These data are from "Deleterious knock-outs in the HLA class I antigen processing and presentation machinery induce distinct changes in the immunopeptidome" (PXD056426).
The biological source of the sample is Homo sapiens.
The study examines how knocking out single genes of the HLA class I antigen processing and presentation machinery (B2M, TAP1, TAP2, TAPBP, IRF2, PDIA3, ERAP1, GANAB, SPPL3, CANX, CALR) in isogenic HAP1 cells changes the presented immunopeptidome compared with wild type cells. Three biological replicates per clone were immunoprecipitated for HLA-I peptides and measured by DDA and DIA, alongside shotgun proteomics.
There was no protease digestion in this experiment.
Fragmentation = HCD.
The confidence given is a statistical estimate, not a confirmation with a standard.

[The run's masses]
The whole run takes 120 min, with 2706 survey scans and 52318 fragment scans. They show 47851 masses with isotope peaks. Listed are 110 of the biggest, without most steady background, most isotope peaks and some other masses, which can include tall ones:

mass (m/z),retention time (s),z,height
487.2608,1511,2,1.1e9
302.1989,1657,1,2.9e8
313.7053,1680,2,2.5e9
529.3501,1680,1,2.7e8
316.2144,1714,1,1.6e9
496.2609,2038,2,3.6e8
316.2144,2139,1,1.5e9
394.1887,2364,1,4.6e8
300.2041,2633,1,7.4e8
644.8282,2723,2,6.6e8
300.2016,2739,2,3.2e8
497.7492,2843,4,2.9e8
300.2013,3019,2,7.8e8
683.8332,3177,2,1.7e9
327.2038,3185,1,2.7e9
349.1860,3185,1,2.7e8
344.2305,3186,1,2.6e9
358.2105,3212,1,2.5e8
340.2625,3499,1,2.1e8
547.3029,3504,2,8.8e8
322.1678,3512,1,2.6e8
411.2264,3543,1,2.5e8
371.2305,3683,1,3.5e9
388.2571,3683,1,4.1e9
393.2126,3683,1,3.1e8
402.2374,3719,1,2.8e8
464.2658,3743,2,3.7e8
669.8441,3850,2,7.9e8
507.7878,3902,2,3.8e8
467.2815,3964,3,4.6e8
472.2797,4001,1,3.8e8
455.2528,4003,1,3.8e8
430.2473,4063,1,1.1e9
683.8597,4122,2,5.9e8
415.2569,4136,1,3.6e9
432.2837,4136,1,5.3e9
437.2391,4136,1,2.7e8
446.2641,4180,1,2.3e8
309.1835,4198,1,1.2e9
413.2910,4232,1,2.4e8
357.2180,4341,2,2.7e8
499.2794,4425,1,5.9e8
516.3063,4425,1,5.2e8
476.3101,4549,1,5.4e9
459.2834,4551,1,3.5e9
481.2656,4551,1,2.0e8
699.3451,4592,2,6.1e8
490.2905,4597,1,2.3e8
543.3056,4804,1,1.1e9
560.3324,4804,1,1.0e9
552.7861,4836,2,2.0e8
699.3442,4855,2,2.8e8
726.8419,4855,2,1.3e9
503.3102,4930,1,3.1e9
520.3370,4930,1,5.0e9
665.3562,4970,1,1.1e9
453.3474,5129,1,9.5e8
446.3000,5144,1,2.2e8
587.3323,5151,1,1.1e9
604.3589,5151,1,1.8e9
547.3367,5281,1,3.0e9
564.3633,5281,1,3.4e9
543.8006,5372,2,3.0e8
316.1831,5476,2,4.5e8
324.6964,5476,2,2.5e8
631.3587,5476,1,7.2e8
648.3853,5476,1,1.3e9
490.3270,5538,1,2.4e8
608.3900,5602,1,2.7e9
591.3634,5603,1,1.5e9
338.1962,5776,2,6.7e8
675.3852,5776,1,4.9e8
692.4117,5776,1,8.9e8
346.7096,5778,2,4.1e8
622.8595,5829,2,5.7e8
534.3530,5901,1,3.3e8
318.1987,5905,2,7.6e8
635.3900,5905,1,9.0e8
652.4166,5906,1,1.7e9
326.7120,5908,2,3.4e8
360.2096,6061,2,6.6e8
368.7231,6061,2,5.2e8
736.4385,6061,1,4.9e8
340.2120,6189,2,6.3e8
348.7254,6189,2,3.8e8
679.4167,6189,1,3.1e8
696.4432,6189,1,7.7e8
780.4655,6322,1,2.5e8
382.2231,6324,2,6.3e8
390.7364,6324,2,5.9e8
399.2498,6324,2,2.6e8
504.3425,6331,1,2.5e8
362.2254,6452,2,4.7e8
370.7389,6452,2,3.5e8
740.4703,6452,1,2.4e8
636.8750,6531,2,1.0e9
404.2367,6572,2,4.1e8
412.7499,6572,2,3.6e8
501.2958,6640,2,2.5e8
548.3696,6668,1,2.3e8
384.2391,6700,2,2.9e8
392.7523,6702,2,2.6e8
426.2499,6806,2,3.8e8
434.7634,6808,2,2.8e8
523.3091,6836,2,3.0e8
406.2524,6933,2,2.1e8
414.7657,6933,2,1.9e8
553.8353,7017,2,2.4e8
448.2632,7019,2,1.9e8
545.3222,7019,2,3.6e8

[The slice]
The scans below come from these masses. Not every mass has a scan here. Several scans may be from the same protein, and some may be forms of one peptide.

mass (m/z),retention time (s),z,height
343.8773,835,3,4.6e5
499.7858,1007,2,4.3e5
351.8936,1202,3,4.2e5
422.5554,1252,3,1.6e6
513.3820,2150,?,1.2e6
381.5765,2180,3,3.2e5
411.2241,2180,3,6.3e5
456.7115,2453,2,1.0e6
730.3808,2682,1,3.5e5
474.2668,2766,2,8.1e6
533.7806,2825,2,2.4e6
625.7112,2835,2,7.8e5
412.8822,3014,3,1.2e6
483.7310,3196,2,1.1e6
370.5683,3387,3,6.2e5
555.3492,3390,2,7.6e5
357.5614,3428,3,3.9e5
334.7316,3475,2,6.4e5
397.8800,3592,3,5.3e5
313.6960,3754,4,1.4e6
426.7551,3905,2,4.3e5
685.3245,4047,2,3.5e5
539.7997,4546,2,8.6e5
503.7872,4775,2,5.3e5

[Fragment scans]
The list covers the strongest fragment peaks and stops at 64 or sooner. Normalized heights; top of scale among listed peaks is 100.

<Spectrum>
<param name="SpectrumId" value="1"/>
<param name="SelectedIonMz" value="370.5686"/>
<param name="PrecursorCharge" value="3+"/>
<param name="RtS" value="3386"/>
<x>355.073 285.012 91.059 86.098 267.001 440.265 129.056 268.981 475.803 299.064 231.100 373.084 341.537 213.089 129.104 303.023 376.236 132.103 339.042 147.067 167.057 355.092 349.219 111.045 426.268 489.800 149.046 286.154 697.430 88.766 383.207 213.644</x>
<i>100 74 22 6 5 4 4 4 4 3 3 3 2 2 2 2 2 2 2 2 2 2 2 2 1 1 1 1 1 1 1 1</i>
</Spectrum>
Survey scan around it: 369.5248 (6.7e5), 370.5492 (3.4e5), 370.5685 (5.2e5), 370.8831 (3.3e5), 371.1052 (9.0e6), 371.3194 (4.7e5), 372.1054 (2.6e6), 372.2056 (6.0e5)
Leading candidate: REPLVRQVL
Estimated confidence: highly likely
Protein: Transcription elongation factor SPT6 (SUPT6H, Q7KZ85)
Explained peaks:
imm L/I: 86.098
y1: 132.103
b2: 286.154
b6++: 376.236
b3: 383.207
b7++: 440.265
b8++: 489.800

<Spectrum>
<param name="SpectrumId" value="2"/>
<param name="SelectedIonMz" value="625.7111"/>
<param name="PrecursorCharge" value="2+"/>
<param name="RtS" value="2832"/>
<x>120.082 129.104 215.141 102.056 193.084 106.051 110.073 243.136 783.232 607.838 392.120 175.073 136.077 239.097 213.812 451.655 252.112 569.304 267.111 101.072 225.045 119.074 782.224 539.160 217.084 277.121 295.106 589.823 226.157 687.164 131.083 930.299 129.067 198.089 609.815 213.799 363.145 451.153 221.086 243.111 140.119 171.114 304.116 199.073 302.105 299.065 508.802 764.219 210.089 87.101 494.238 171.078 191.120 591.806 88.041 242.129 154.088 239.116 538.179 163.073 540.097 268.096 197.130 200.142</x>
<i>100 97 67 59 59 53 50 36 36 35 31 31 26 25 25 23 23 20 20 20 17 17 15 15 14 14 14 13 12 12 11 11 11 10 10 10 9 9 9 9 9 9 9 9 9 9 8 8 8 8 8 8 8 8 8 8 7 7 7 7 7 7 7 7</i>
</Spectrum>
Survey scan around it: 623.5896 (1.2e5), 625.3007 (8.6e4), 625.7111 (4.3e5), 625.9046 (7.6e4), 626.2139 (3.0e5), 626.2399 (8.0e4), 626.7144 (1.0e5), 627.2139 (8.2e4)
Leading candidate: unassigned

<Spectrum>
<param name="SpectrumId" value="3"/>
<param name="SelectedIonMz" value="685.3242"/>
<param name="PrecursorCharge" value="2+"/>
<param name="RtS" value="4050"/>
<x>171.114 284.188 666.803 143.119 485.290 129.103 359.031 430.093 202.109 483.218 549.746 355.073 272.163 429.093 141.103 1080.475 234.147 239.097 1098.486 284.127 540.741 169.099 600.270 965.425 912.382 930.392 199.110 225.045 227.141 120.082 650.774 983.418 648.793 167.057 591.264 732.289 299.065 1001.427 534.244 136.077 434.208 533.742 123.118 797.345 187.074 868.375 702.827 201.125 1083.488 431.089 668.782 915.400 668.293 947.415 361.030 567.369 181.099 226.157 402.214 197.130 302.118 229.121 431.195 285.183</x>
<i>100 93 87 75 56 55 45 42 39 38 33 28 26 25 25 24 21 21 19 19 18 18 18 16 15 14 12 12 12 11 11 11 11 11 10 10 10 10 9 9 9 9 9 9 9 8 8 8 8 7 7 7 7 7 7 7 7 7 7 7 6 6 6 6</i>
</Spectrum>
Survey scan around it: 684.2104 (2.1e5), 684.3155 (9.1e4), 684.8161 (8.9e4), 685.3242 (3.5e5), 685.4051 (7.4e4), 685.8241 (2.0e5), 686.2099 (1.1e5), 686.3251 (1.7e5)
Leading candidate: none found

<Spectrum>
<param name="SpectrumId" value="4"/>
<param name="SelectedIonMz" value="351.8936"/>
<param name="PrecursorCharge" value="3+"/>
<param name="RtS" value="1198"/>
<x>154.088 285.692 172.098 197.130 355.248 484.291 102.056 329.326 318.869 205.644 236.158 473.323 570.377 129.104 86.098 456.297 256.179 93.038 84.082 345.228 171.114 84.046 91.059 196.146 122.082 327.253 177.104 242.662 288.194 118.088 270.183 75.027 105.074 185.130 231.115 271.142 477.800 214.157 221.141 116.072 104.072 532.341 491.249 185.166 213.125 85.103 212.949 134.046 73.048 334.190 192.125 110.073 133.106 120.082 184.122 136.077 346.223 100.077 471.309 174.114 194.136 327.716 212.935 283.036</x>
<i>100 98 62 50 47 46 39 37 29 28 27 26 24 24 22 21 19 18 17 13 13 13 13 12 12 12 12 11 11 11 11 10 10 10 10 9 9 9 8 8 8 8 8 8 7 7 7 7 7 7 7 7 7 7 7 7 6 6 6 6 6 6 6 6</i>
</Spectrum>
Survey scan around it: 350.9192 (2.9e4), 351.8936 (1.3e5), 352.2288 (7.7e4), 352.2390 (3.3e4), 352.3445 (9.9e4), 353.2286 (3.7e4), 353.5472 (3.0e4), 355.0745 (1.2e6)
Leading candidate: RVVEPKRAV
Estimated confidence: almost certain
Protein: Heterogeneous nuclear ribonucleoprotein A1 (HNRNPA1, P09651) (or a close relative)
Explained peaks:
imm E-H2O: 84.046
imm K-NH3: 84.082
y1-H2O: 100.077
imm E: 102.056
y1: 118.088
b2-NH3++: 120.082
y2-H2O: 171.114
b2: 256.179
y5++: 285.692
a3: 327.253
y3: 345.228
b3: 355.248
y4-NH3: 456.297
y4: 473.323
b4: 484.291
y5: 570.377

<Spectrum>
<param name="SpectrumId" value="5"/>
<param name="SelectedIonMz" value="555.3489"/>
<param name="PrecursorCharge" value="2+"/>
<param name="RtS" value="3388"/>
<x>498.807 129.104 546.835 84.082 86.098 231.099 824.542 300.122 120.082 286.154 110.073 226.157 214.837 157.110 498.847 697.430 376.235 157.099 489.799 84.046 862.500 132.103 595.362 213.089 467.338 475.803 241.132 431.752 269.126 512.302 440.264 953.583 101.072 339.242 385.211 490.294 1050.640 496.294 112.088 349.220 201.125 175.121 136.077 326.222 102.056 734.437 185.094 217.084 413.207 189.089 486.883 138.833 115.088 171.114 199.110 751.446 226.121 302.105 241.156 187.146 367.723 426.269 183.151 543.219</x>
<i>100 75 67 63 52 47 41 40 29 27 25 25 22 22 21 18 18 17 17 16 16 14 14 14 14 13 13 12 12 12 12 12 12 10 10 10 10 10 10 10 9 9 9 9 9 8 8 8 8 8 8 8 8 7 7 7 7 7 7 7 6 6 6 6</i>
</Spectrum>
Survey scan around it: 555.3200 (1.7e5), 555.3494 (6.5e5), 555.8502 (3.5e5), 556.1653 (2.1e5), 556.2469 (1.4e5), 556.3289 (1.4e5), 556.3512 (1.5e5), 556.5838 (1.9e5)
Same neutral mass as scan 1, at another charge and at about the same time. Shared peaks include scan 1's b2, b6++, b7++, b8++ and y1.
Leading candidate: REPLVRQVL
Estimated confidence: almost certain
Protein: Transcription elongation factor SPT6 (SUPT6H, Q7KZ85)
Explained peaks:
imm E-H2O: 84.046
imm L/I: 86.098
imm Q: 101.072
imm E: 102.056
imm R-NH3: 112.088
y1: 132.103
b2-NH3: 269.126
b2: 286.154
b6-NH3++: 367.723
b6++: 376.235
b7-NH3++: 431.752
b7++: 440.264
b8++: 489.799
b8++ 13C: 490.294
b4: 496.294
precursor-NH3++: 546.835
b5: 595.362
b6-NH3: 734.437
y7: 824.542
b7-NH3: 862.500
y8: 953.583

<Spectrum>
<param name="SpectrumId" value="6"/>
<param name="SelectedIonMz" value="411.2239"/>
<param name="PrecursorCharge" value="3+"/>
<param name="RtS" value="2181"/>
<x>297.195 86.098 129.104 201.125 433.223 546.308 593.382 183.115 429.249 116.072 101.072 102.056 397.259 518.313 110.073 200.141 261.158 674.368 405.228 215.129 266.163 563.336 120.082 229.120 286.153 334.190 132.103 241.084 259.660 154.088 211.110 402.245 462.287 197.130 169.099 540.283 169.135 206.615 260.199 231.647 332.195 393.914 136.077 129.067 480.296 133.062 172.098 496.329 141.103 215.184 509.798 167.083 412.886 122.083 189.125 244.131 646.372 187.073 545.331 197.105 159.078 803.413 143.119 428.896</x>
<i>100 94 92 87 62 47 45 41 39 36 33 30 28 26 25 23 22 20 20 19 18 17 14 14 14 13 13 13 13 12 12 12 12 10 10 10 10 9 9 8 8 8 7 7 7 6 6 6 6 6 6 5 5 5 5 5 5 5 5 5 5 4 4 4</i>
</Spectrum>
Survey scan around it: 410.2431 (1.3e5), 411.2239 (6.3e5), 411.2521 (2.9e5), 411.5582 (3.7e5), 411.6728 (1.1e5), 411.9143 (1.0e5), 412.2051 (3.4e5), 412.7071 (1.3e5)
Leading candidate: REFIQEPAKN
Estimated confidence: almost certain
Protein: Protein arginine N-methyltransferase 5 (PRMT5, O14744)
Explained peaks:
imm L/I: 86.098
imm Q: 101.072
imm E: 102.056
imm F: 120.082
y1: 133.062
y4-NH3++: 206.615
y4++: 215.129
y2-NH3: 244.131
y2: 261.158
b2: 286.153
int(PAK): 297.195
y3: 332.195
y4: 429.249
b3: 433.223
a4: 518.313
y5-H2O: 540.283
b4: 546.308
a5: 646.372
b5: 674.368
b6: 803.413

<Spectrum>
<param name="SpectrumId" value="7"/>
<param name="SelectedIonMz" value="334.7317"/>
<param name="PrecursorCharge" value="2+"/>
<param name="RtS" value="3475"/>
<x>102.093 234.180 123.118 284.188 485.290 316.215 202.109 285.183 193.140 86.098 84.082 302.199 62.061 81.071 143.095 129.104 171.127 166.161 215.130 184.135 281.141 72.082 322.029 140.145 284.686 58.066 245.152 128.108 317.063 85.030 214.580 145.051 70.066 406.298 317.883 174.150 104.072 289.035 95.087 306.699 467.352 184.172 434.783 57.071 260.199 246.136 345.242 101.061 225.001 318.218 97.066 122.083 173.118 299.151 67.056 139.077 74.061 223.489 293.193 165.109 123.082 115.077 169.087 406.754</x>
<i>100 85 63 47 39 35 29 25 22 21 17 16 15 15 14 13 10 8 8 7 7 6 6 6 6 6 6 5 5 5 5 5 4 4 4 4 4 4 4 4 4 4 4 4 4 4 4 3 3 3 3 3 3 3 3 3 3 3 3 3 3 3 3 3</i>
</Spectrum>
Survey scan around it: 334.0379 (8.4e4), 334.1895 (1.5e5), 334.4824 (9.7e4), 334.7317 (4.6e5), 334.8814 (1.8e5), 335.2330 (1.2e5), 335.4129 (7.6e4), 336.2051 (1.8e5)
Leading candidate: no peptide assigned

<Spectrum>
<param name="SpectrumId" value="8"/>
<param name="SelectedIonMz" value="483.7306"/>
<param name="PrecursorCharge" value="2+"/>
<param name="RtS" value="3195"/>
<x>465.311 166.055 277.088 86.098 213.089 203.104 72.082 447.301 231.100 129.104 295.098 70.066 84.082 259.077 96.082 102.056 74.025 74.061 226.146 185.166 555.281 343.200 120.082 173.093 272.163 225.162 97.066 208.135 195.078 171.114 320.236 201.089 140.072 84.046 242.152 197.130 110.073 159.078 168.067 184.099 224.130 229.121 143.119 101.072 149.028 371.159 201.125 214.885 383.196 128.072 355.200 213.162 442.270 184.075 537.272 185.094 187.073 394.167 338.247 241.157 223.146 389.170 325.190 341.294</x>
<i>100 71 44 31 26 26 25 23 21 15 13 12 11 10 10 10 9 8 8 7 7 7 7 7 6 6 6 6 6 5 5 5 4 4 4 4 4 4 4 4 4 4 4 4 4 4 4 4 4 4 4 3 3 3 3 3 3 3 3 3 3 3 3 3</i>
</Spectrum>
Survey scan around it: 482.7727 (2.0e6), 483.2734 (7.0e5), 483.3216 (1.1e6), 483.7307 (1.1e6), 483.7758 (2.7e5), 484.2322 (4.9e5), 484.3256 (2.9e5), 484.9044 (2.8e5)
Leading candidate: TETGLAVEM(ox)
Estimated confidence: highly likely
Lower-ranked matches: TETGIAVEM(ox) [less likely]
Protein: Regulating synaptic membrane exocytosis protein 4 (RIMS4, Q9H426) (or a close relative)
Explained peaks (top candidate):
imm V: 72.082
a1: 74.061
imm E-H2O: 84.046
imm L/I: 86.098
imm E: 102.056
int(GL-CO): 143.119
int(TG): 159.078
y1: 166.055
int(GL): 171.114
int(VE-CO): 201.125
a2: 203.104
b2-H2O: 213.089
int(VE): 229.121
b2: 231.100
int(GLA): 242.152
int(TGL): 272.163
y2-H2O: 277.088
y2: 295.098
int(TGLA): 343.200
b4-H2O: 371.159
b4: 389.170
y3: 394.167
b6-H2O: 555.281

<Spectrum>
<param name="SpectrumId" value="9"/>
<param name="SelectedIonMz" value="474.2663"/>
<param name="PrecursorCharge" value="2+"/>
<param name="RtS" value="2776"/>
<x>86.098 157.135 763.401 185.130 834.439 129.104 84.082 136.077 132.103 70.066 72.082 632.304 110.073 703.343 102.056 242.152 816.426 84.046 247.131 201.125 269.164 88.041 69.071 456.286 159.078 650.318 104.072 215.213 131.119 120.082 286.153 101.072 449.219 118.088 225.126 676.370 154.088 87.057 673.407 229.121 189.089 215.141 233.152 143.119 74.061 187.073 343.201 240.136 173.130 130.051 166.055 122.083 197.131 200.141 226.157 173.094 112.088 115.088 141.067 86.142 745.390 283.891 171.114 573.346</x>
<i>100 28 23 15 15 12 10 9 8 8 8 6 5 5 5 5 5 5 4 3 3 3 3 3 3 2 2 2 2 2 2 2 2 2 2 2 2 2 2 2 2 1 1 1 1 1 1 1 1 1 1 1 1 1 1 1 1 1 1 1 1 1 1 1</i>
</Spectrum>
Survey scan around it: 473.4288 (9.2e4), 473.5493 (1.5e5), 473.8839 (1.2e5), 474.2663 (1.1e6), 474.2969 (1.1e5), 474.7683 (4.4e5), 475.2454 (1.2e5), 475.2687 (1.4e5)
Leading candidate: IASSRSVDL
Estimated confidence: almost certain
Protein: Golgi membrane protein 1 (GOLM1, Q8NBJ4)
Explained peaks:
imm V: 72.082
imm L/I: 86.098
imm D: 88.041
imm R-NH3: 112.088
y1: 132.103
int(AS-H2O): 141.067
a2: 157.135
int(AS): 159.078
b2: 185.130
y2-H2O: 229.121
y2: 247.131
y6: 676.370
y7-H2O: 745.390
y7: 763.401
b8: 816.426
y8: 834.439

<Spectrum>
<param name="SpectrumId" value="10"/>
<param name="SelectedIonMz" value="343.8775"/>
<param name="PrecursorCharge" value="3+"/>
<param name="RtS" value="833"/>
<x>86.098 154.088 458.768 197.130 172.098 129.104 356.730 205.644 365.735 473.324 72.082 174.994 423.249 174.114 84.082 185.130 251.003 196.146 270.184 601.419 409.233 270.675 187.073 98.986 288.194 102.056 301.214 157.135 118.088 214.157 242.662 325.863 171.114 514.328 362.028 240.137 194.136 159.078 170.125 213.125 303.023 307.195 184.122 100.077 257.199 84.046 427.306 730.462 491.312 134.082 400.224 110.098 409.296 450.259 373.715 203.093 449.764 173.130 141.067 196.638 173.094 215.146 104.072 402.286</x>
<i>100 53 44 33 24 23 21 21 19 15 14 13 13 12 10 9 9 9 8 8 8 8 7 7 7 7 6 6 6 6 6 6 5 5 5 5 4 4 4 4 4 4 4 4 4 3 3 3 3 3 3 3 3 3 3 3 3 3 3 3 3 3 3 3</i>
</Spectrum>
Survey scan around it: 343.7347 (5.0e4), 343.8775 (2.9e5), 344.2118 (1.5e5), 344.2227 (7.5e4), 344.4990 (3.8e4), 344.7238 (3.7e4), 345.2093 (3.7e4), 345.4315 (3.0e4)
Leading candidate: IADEKARKV
Estimated confidence: almost certain
Protein: Endogenous retrovirus group K member 7 Gag polyprotein (ERVK-7, P63130) (or a close relative)
Explained peaks:
imm V: 72.082
imm E-H2O: 84.046
imm K-NH3: 84.082
imm L/I: 86.098
y1-H2O: 100.077
imm E: 102.056
y1: 118.088
a2: 157.135
int(AD-CO): 159.078
b2: 185.130
int(AD): 187.073
y5++: 301.214
y6-H2O++: 356.730
y6++: 365.735
y3: 402.286
y7++: 423.249
y8-H2O++: 449.764
y8-NH3++: 450.259
y8++: 458.768
y4: 473.324
y5: 601.419
y6: 730.462

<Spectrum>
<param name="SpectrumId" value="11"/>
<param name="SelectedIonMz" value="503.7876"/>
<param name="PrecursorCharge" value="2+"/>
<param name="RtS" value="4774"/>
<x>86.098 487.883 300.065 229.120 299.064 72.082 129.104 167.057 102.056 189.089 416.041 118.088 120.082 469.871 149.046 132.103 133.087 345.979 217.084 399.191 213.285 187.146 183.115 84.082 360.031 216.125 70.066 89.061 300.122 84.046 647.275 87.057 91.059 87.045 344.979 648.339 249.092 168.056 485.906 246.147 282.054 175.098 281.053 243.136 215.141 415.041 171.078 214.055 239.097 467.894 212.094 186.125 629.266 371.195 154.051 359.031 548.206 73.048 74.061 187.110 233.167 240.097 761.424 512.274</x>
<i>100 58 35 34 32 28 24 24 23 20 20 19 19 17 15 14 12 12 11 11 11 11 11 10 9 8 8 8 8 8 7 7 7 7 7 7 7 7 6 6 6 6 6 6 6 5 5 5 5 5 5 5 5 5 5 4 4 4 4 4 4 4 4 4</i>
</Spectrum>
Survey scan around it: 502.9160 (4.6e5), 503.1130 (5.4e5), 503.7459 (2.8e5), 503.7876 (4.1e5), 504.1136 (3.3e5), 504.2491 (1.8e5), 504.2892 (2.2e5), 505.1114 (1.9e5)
Leading candidate: SEGKVFINI
Estimated confidence: more likely than not
Protein: PIH1 domain-containing protein 1 (PIH1D1, Q9NWS0), if the peptide is right
Explained peaks:
imm V: 72.082
imm E-H2O: 84.046
imm K-NH3: 84.082
imm L/I: 86.098
imm N: 87.057
imm E: 102.056
imm F: 120.082
y1: 132.103
a2: 189.089
b2: 217.084
y2-NH3: 229.120
y2: 246.147
b6: 648.339
b7: 761.424

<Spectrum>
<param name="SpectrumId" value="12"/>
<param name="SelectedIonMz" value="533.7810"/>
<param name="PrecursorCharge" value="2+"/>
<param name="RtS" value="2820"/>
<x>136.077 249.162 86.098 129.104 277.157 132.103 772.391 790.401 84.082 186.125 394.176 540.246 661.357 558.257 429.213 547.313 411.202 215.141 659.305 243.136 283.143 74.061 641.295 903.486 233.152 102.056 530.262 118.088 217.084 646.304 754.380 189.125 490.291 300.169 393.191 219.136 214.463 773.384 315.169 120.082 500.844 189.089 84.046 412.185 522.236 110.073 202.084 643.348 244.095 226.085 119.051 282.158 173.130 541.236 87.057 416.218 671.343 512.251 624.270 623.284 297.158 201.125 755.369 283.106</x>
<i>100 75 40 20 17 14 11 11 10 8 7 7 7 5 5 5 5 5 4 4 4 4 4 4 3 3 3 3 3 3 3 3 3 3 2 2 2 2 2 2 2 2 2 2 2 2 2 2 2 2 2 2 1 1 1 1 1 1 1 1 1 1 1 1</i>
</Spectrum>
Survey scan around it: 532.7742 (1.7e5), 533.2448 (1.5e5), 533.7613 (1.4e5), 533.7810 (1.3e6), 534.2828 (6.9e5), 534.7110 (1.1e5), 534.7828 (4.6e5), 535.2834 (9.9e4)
Leading candidate: YLENGKETL
Estimated confidence: almost certain
Protein: HLA class I histocompatibility antigen, A alpha chain (HLA-A, P04439) (or a close relative)
Explained peaks:
imm T: 74.061
imm E-H2O: 84.046
imm K-NH3: 84.082
imm L/I: 86.098
imm N: 87.057
imm E: 102.056
y1: 132.103
imm Y: 136.077
int(GK): 186.125
y2-H2O: 215.141
int(EN-H2O): 226.085
y2: 233.152
int(LE): 243.136
int(EN): 244.095
a2: 249.162
b2: 277.157
int(GKE-H2O): 297.158
int(NGK): 300.169
int(GKE): 315.169
int(GKET): 416.218
int(ENGK): 429.213
y4: 490.291
y5: 547.313
y6-H2O: 643.348
y6: 661.357
y7-H2O: 772.391
y7-H2O 13C: 773.384
y7: 790.401
y8: 903.486

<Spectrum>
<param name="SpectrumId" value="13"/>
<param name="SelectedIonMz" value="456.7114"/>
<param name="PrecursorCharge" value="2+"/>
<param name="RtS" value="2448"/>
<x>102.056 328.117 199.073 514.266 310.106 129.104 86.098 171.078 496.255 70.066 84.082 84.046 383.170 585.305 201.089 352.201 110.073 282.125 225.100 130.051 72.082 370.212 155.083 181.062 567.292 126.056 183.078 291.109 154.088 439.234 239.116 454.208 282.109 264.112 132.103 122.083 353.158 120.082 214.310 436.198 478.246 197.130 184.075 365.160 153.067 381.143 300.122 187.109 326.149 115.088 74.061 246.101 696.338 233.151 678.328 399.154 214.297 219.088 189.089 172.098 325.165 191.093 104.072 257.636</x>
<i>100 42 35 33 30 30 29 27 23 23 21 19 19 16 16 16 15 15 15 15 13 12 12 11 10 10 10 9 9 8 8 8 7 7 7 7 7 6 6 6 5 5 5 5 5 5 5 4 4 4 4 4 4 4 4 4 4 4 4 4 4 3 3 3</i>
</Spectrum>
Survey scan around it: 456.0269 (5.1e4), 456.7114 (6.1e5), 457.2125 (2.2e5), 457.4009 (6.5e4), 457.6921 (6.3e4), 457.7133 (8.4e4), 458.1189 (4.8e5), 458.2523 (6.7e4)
Leading candidate: (pyro)-QSEAGSHTI
Estimated confidence: about even
Lower-ranked matches: (pyro)-QSEAGSHTL [about even]
Protein: HLA class I histocompatibility antigen, A alpha chain (HLA-A, P04439) (or a close relative)
Explained peaks (top candidate):
imm T: 74.061
a1: 84.046
imm L/I: 86.098
imm E: 102.056
imm H: 110.073
y1: 132.103
a2: 171.078
b2-H2O: 181.062
int(EA-H2O): 183.078
b2: 199.073
int(EA): 201.089
int(SH): 225.100
y2: 233.151
int(HT): 239.116
y5++: 257.636
int(GSH-H2O): 264.112
int(GSH): 282.125
a3: 300.122
b3-H2O: 310.106
int(SHT): 326.149
b3: 328.117
y3-H2O: 352.201
int(AGSH): 353.158
y3: 370.212
b4-H2O: 381.143
int(GSHT): 383.170
b4: 399.154
y4-H2O: 439.234
y5-H2O: 496.255
y5: 514.266
y6-H2O: 567.292
y6: 585.305
y7-H2O: 696.338

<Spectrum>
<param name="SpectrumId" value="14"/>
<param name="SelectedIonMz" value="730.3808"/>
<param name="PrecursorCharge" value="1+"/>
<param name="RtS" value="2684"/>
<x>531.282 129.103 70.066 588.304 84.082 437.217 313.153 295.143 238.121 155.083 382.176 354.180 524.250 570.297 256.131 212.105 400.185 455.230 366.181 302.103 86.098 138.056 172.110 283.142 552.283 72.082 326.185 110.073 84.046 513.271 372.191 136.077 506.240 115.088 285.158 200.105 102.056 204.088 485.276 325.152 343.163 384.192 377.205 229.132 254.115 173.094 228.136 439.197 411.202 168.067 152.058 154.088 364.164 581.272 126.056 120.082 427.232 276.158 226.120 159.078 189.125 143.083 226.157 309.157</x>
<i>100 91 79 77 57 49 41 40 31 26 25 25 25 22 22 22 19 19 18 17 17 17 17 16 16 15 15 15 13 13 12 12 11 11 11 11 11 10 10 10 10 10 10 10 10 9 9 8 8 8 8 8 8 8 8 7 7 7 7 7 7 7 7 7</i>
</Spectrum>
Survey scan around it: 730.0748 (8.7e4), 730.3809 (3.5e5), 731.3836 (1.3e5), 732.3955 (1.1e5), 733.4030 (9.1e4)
Leading candidate: AAGPGTSGL
Estimated confidence: almost certain
Protein: Tumor necrosis factor alpha-induced protein 2 (TNFAIP2, Q03169)
Explained peaks:
imm P: 70.066
imm L/I: 86.098
a2: 115.088
b2: 143.083
a3: 172.110
y2: 189.125
b3: 200.105
int(GPG): 212.105
int(AGP): 226.120
int(PGT-H2O): 238.121
int(PGT): 256.131
y3: 276.158
int(AGPG): 283.142
int(GPGT): 313.153
a5: 326.185
int(PGTS): 343.163
b5: 354.180
y4: 377.205
int(PGTSG): 400.185
a6: 427.232
b6-H2O: 437.217
b6: 455.230
y6-H2O: 513.271
b7-H2O: 524.250
y6: 531.282
y7-H2O: 570.297
b8-H2O: 581.272
y7: 588.304

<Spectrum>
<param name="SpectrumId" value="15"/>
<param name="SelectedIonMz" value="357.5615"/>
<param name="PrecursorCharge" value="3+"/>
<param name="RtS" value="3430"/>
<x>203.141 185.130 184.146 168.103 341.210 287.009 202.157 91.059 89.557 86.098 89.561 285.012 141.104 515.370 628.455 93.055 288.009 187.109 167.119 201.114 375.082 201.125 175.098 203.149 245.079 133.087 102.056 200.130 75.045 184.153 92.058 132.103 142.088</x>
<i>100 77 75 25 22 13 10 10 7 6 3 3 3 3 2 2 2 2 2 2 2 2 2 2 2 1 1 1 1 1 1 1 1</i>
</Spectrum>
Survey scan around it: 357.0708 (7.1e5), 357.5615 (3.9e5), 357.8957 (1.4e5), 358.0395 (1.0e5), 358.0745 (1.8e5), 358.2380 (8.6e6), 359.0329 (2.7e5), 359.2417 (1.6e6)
Leading candidate: VEDVIVRKL
Estimated confidence: highly likely
Protein: Bromodomain-containing protein 8 (BRD8, Q9H0E9)
Explained peaks:
imm L/I: 86.098
imm E: 102.056
y1: 132.103
a2: 201.125
y4: 515.370
y5: 628.455

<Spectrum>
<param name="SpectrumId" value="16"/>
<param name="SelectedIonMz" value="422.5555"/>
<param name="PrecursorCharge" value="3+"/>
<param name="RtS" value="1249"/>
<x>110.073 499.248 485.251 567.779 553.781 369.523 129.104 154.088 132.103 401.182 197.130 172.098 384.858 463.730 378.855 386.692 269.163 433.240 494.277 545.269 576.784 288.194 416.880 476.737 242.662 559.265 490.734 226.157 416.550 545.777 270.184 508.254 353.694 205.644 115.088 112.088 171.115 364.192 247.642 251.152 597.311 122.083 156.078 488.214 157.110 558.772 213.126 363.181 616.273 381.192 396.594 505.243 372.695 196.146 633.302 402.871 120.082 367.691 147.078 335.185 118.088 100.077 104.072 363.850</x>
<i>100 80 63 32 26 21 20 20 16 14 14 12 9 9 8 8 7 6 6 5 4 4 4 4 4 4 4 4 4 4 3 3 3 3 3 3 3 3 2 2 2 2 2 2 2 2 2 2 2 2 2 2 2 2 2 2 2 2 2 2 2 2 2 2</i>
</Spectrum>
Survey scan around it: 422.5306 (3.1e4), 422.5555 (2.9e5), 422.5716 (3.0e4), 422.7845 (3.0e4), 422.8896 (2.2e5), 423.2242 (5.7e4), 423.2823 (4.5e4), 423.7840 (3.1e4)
Leading candidate: REDSQRPGAHL
Estimated confidence: almost certain
Protein: Heterogeneous nuclear ribonucleoprotein A1 (HNRNPA1, P09651) (or a close relative)
Explained peaks:
imm H: 110.073
imm R-NH3: 112.088
y1: 132.103
y5++: 247.642
y2-H2O: 251.152
y2: 269.163
int(PGAH): 363.181
b6++: 386.692
b3: 401.182
precursor-H2O+++: 416.550
precursor-NH3+++: 416.880
y8++: 433.240
b8++: 463.730
b4: 488.214
y5: 494.277
b9++: 499.248
b10-H2O++: 558.772
b10-NH3++: 559.265
b10++: 567.779
b5: 616.273

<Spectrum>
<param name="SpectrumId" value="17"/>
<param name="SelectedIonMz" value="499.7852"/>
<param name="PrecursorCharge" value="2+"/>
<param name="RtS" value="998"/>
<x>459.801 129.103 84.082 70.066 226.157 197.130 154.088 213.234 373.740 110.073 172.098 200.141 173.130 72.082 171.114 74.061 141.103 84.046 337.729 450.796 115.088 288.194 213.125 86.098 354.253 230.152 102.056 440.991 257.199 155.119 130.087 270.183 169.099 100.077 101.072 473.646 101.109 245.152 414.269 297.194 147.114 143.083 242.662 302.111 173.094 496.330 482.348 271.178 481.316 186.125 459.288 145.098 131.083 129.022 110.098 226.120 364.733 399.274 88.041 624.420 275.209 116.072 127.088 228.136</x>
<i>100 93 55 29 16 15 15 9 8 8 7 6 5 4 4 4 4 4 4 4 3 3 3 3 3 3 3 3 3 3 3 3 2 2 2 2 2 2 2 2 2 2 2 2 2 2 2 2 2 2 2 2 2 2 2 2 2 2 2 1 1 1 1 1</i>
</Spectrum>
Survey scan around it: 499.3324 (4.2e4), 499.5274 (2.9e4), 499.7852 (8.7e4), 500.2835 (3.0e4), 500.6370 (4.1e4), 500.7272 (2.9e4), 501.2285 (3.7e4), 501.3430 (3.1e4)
Leading candidate: unidentified

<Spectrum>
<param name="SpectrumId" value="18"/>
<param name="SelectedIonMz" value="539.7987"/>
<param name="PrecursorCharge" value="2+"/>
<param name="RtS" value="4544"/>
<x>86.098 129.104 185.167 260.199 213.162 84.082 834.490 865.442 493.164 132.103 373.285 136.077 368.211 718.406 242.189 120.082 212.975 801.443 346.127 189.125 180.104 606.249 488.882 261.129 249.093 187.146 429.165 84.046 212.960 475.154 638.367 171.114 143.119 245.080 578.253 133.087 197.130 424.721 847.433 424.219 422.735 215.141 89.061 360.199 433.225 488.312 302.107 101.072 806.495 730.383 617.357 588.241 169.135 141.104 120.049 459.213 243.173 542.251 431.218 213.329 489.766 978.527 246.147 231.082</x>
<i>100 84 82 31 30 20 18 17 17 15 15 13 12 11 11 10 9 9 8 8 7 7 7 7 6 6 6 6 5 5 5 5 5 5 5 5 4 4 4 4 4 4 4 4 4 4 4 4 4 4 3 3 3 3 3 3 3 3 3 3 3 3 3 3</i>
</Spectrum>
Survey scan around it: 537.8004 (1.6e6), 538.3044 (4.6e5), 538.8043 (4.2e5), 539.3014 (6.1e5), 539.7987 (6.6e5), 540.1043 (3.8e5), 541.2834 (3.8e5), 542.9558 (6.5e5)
Leading candidate: unidentified

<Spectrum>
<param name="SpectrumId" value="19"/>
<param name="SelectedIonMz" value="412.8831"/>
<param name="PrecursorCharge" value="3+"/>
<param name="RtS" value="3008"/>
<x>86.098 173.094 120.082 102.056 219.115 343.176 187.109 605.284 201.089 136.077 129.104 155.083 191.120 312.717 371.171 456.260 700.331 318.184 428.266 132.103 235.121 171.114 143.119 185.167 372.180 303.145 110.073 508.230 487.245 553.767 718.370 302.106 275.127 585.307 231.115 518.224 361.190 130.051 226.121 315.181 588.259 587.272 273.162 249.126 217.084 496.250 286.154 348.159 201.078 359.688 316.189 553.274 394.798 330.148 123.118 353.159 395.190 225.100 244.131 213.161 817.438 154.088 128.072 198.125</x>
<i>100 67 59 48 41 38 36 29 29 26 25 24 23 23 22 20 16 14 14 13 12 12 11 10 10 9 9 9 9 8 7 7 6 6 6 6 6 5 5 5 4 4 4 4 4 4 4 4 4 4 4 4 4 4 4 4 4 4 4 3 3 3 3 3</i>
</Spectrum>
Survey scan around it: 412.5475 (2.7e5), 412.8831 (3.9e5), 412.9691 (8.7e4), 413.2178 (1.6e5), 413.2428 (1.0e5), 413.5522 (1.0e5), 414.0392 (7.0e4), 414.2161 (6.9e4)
Leading candidate: REGLEDKYNL
Estimated confidence: almost certain
Protein: PIH1 domain-containing protein 1 (PIH1D1, Q9NWS0)
Explained peaks:
imm L/I: 86.098
imm E: 102.056
y1: 132.103
imm Y: 136.077
b2: 286.154
a3: 315.181
b3: 343.176
a4: 428.266
b4: 456.260
b8-H2O++: 487.245
b8++: 496.250
b9++: 553.274
b5: 585.307
b6: 700.331

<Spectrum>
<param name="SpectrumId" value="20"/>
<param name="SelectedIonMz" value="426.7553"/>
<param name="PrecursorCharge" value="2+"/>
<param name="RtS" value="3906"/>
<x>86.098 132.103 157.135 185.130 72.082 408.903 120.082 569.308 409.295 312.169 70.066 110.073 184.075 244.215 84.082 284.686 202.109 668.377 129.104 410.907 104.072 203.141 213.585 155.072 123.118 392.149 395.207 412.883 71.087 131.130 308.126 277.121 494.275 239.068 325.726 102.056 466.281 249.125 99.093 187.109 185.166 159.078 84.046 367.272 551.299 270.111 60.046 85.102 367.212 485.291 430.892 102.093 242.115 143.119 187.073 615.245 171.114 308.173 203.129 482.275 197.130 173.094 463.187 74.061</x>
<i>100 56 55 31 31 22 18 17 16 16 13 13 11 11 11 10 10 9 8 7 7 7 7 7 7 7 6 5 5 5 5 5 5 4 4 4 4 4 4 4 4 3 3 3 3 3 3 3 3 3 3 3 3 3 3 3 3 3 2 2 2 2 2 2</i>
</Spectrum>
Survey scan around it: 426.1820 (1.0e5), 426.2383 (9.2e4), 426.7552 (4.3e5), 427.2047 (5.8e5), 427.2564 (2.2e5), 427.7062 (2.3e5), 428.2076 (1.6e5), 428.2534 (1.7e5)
Leading candidate: no peptide assigned

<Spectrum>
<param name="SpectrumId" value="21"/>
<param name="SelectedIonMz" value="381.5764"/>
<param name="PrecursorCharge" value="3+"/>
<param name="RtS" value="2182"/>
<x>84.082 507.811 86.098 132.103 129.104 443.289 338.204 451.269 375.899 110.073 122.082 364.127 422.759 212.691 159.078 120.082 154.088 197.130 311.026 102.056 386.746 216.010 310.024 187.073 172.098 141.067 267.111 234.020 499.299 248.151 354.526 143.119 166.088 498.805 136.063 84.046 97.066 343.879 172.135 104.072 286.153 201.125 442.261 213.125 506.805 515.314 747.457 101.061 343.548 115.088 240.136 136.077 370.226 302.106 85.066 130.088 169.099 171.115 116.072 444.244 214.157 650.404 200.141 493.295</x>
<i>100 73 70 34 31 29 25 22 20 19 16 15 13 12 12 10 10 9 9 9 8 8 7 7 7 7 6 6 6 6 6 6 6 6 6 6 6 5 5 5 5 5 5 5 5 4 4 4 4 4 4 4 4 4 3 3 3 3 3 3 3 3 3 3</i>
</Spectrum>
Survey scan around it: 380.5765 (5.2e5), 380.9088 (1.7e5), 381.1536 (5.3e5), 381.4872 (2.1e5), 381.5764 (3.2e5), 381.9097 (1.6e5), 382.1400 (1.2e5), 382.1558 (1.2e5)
Leading candidate: KAVPPSKRFL
Estimated confidence: almost certain
Protein: Spindle and kinetochore-associated protein 3 (SKA3, Q8IX90)
Explained peaks:
imm K-NH3: 84.082
imm L/I: 86.098
imm F: 120.082
y1: 132.103
b2: 200.141
precursor-NH3+++: 375.899
y7++: 422.759
y9-H2O++: 498.805
y9-NH3++: 499.299
y9++: 507.811
y5: 650.404
y6: 747.457

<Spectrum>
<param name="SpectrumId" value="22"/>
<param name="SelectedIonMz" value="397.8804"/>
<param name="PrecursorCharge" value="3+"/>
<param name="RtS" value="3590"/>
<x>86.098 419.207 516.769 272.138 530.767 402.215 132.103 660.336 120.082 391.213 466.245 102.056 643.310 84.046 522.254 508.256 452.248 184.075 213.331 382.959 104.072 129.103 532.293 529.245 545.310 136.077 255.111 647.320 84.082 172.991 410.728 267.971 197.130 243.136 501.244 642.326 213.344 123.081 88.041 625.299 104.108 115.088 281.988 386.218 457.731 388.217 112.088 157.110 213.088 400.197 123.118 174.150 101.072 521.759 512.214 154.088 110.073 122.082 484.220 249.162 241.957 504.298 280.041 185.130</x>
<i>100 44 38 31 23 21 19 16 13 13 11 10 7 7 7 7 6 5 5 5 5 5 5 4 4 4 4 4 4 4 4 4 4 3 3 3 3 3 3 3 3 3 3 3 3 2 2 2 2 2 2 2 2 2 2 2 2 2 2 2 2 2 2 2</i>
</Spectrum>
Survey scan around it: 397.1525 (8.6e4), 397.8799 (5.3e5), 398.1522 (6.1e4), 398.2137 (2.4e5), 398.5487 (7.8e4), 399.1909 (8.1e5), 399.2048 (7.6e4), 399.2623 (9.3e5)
Leading candidate: RDFLDRQEL
Estimated confidence: almost certain
Protein: Zinc finger protein 275 (ZNF275, Q9NSD4)
Explained peaks:
imm E-H2O: 84.046
imm L/I: 86.098
imm D: 88.041
imm Q: 101.072
imm E: 102.056
imm R-NH3: 112.088
imm F: 120.082
y1: 132.103
y2-H2O: 243.136
b2-NH3: 255.111
b2: 272.138
a3: 391.213
int(DRQ): 400.197
b6++: 402.215
b3: 419.207
b7-NH3++: 457.731
b7++: 466.245
a4: 504.298
b8-H2O++: 521.759
b8-NH3++: 522.254
int(DRQE): 529.245
b8++: 530.767
b4: 532.293
y4: 545.310
y5-H2O: 642.326
y5-NH3: 643.310
b5: 647.320
y5: 660.336

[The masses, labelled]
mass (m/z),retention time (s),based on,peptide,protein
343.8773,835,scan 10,IADEKARKV,ERVK-7 (or a close relative)
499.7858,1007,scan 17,unassigned,-
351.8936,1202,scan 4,RVVEPKRAV,HNRNPA1 (or a close relative)
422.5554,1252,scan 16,REDSQRPGAHL,HNRNPA1 (or a close relative)
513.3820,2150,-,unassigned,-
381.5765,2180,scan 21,KAVPPSKRFL,SKA3
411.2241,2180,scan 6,REFIQEPAKN,PRMT5
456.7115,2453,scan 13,(pyro)-QSEAGSHTI (I or L uncertain),HLA-A (or a close relative)
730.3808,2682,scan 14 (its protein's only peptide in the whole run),AAGPGTSGL,TNFAIP2 (rests on one peptide)
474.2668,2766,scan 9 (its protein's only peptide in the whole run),IASSRSVDL,GOLM1 (rests on one peptide)
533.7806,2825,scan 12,YLENGKETL,HLA-A (or a close relative)
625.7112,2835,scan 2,unassigned,-
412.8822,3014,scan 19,REGLEDKYNL,PIH1D1
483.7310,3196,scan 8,TETGLAVEM(ox),RIMS4 (or a close relative)
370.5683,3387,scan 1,REPLVRQVL,SUPT6H
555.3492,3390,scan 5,REPLVRQVL,SUPT6H
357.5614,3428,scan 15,VEDVIVRKL,BRD8
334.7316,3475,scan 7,unassigned,-
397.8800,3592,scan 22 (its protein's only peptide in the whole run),RDFLDRQEL,ZNF275 (rests on one peptide)
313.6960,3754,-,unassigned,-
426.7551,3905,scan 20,unassigned,-
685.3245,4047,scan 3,unassigned,-
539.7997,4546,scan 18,unassigned,-
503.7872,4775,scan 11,SEGKVFINI (uncertain),"PIH1D1, if the peptide is right"

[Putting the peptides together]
- Scans 4 and 16: 2 peptides of Heterogeneous nuclear ribonucleoprotein A1 (HNRNPA1, P09651). These scans cover residues 82-90 and 92-102 of its 372 residues. Each could also come from a close relative.
- Scans 12 and 13: 2 peptides of HLA class I histocompatibility antigen, A alpha chain (HLA-A, P04439). These scans cover residues 111-119 and 195-203 of its 365 residues. Each could also come from a close relative.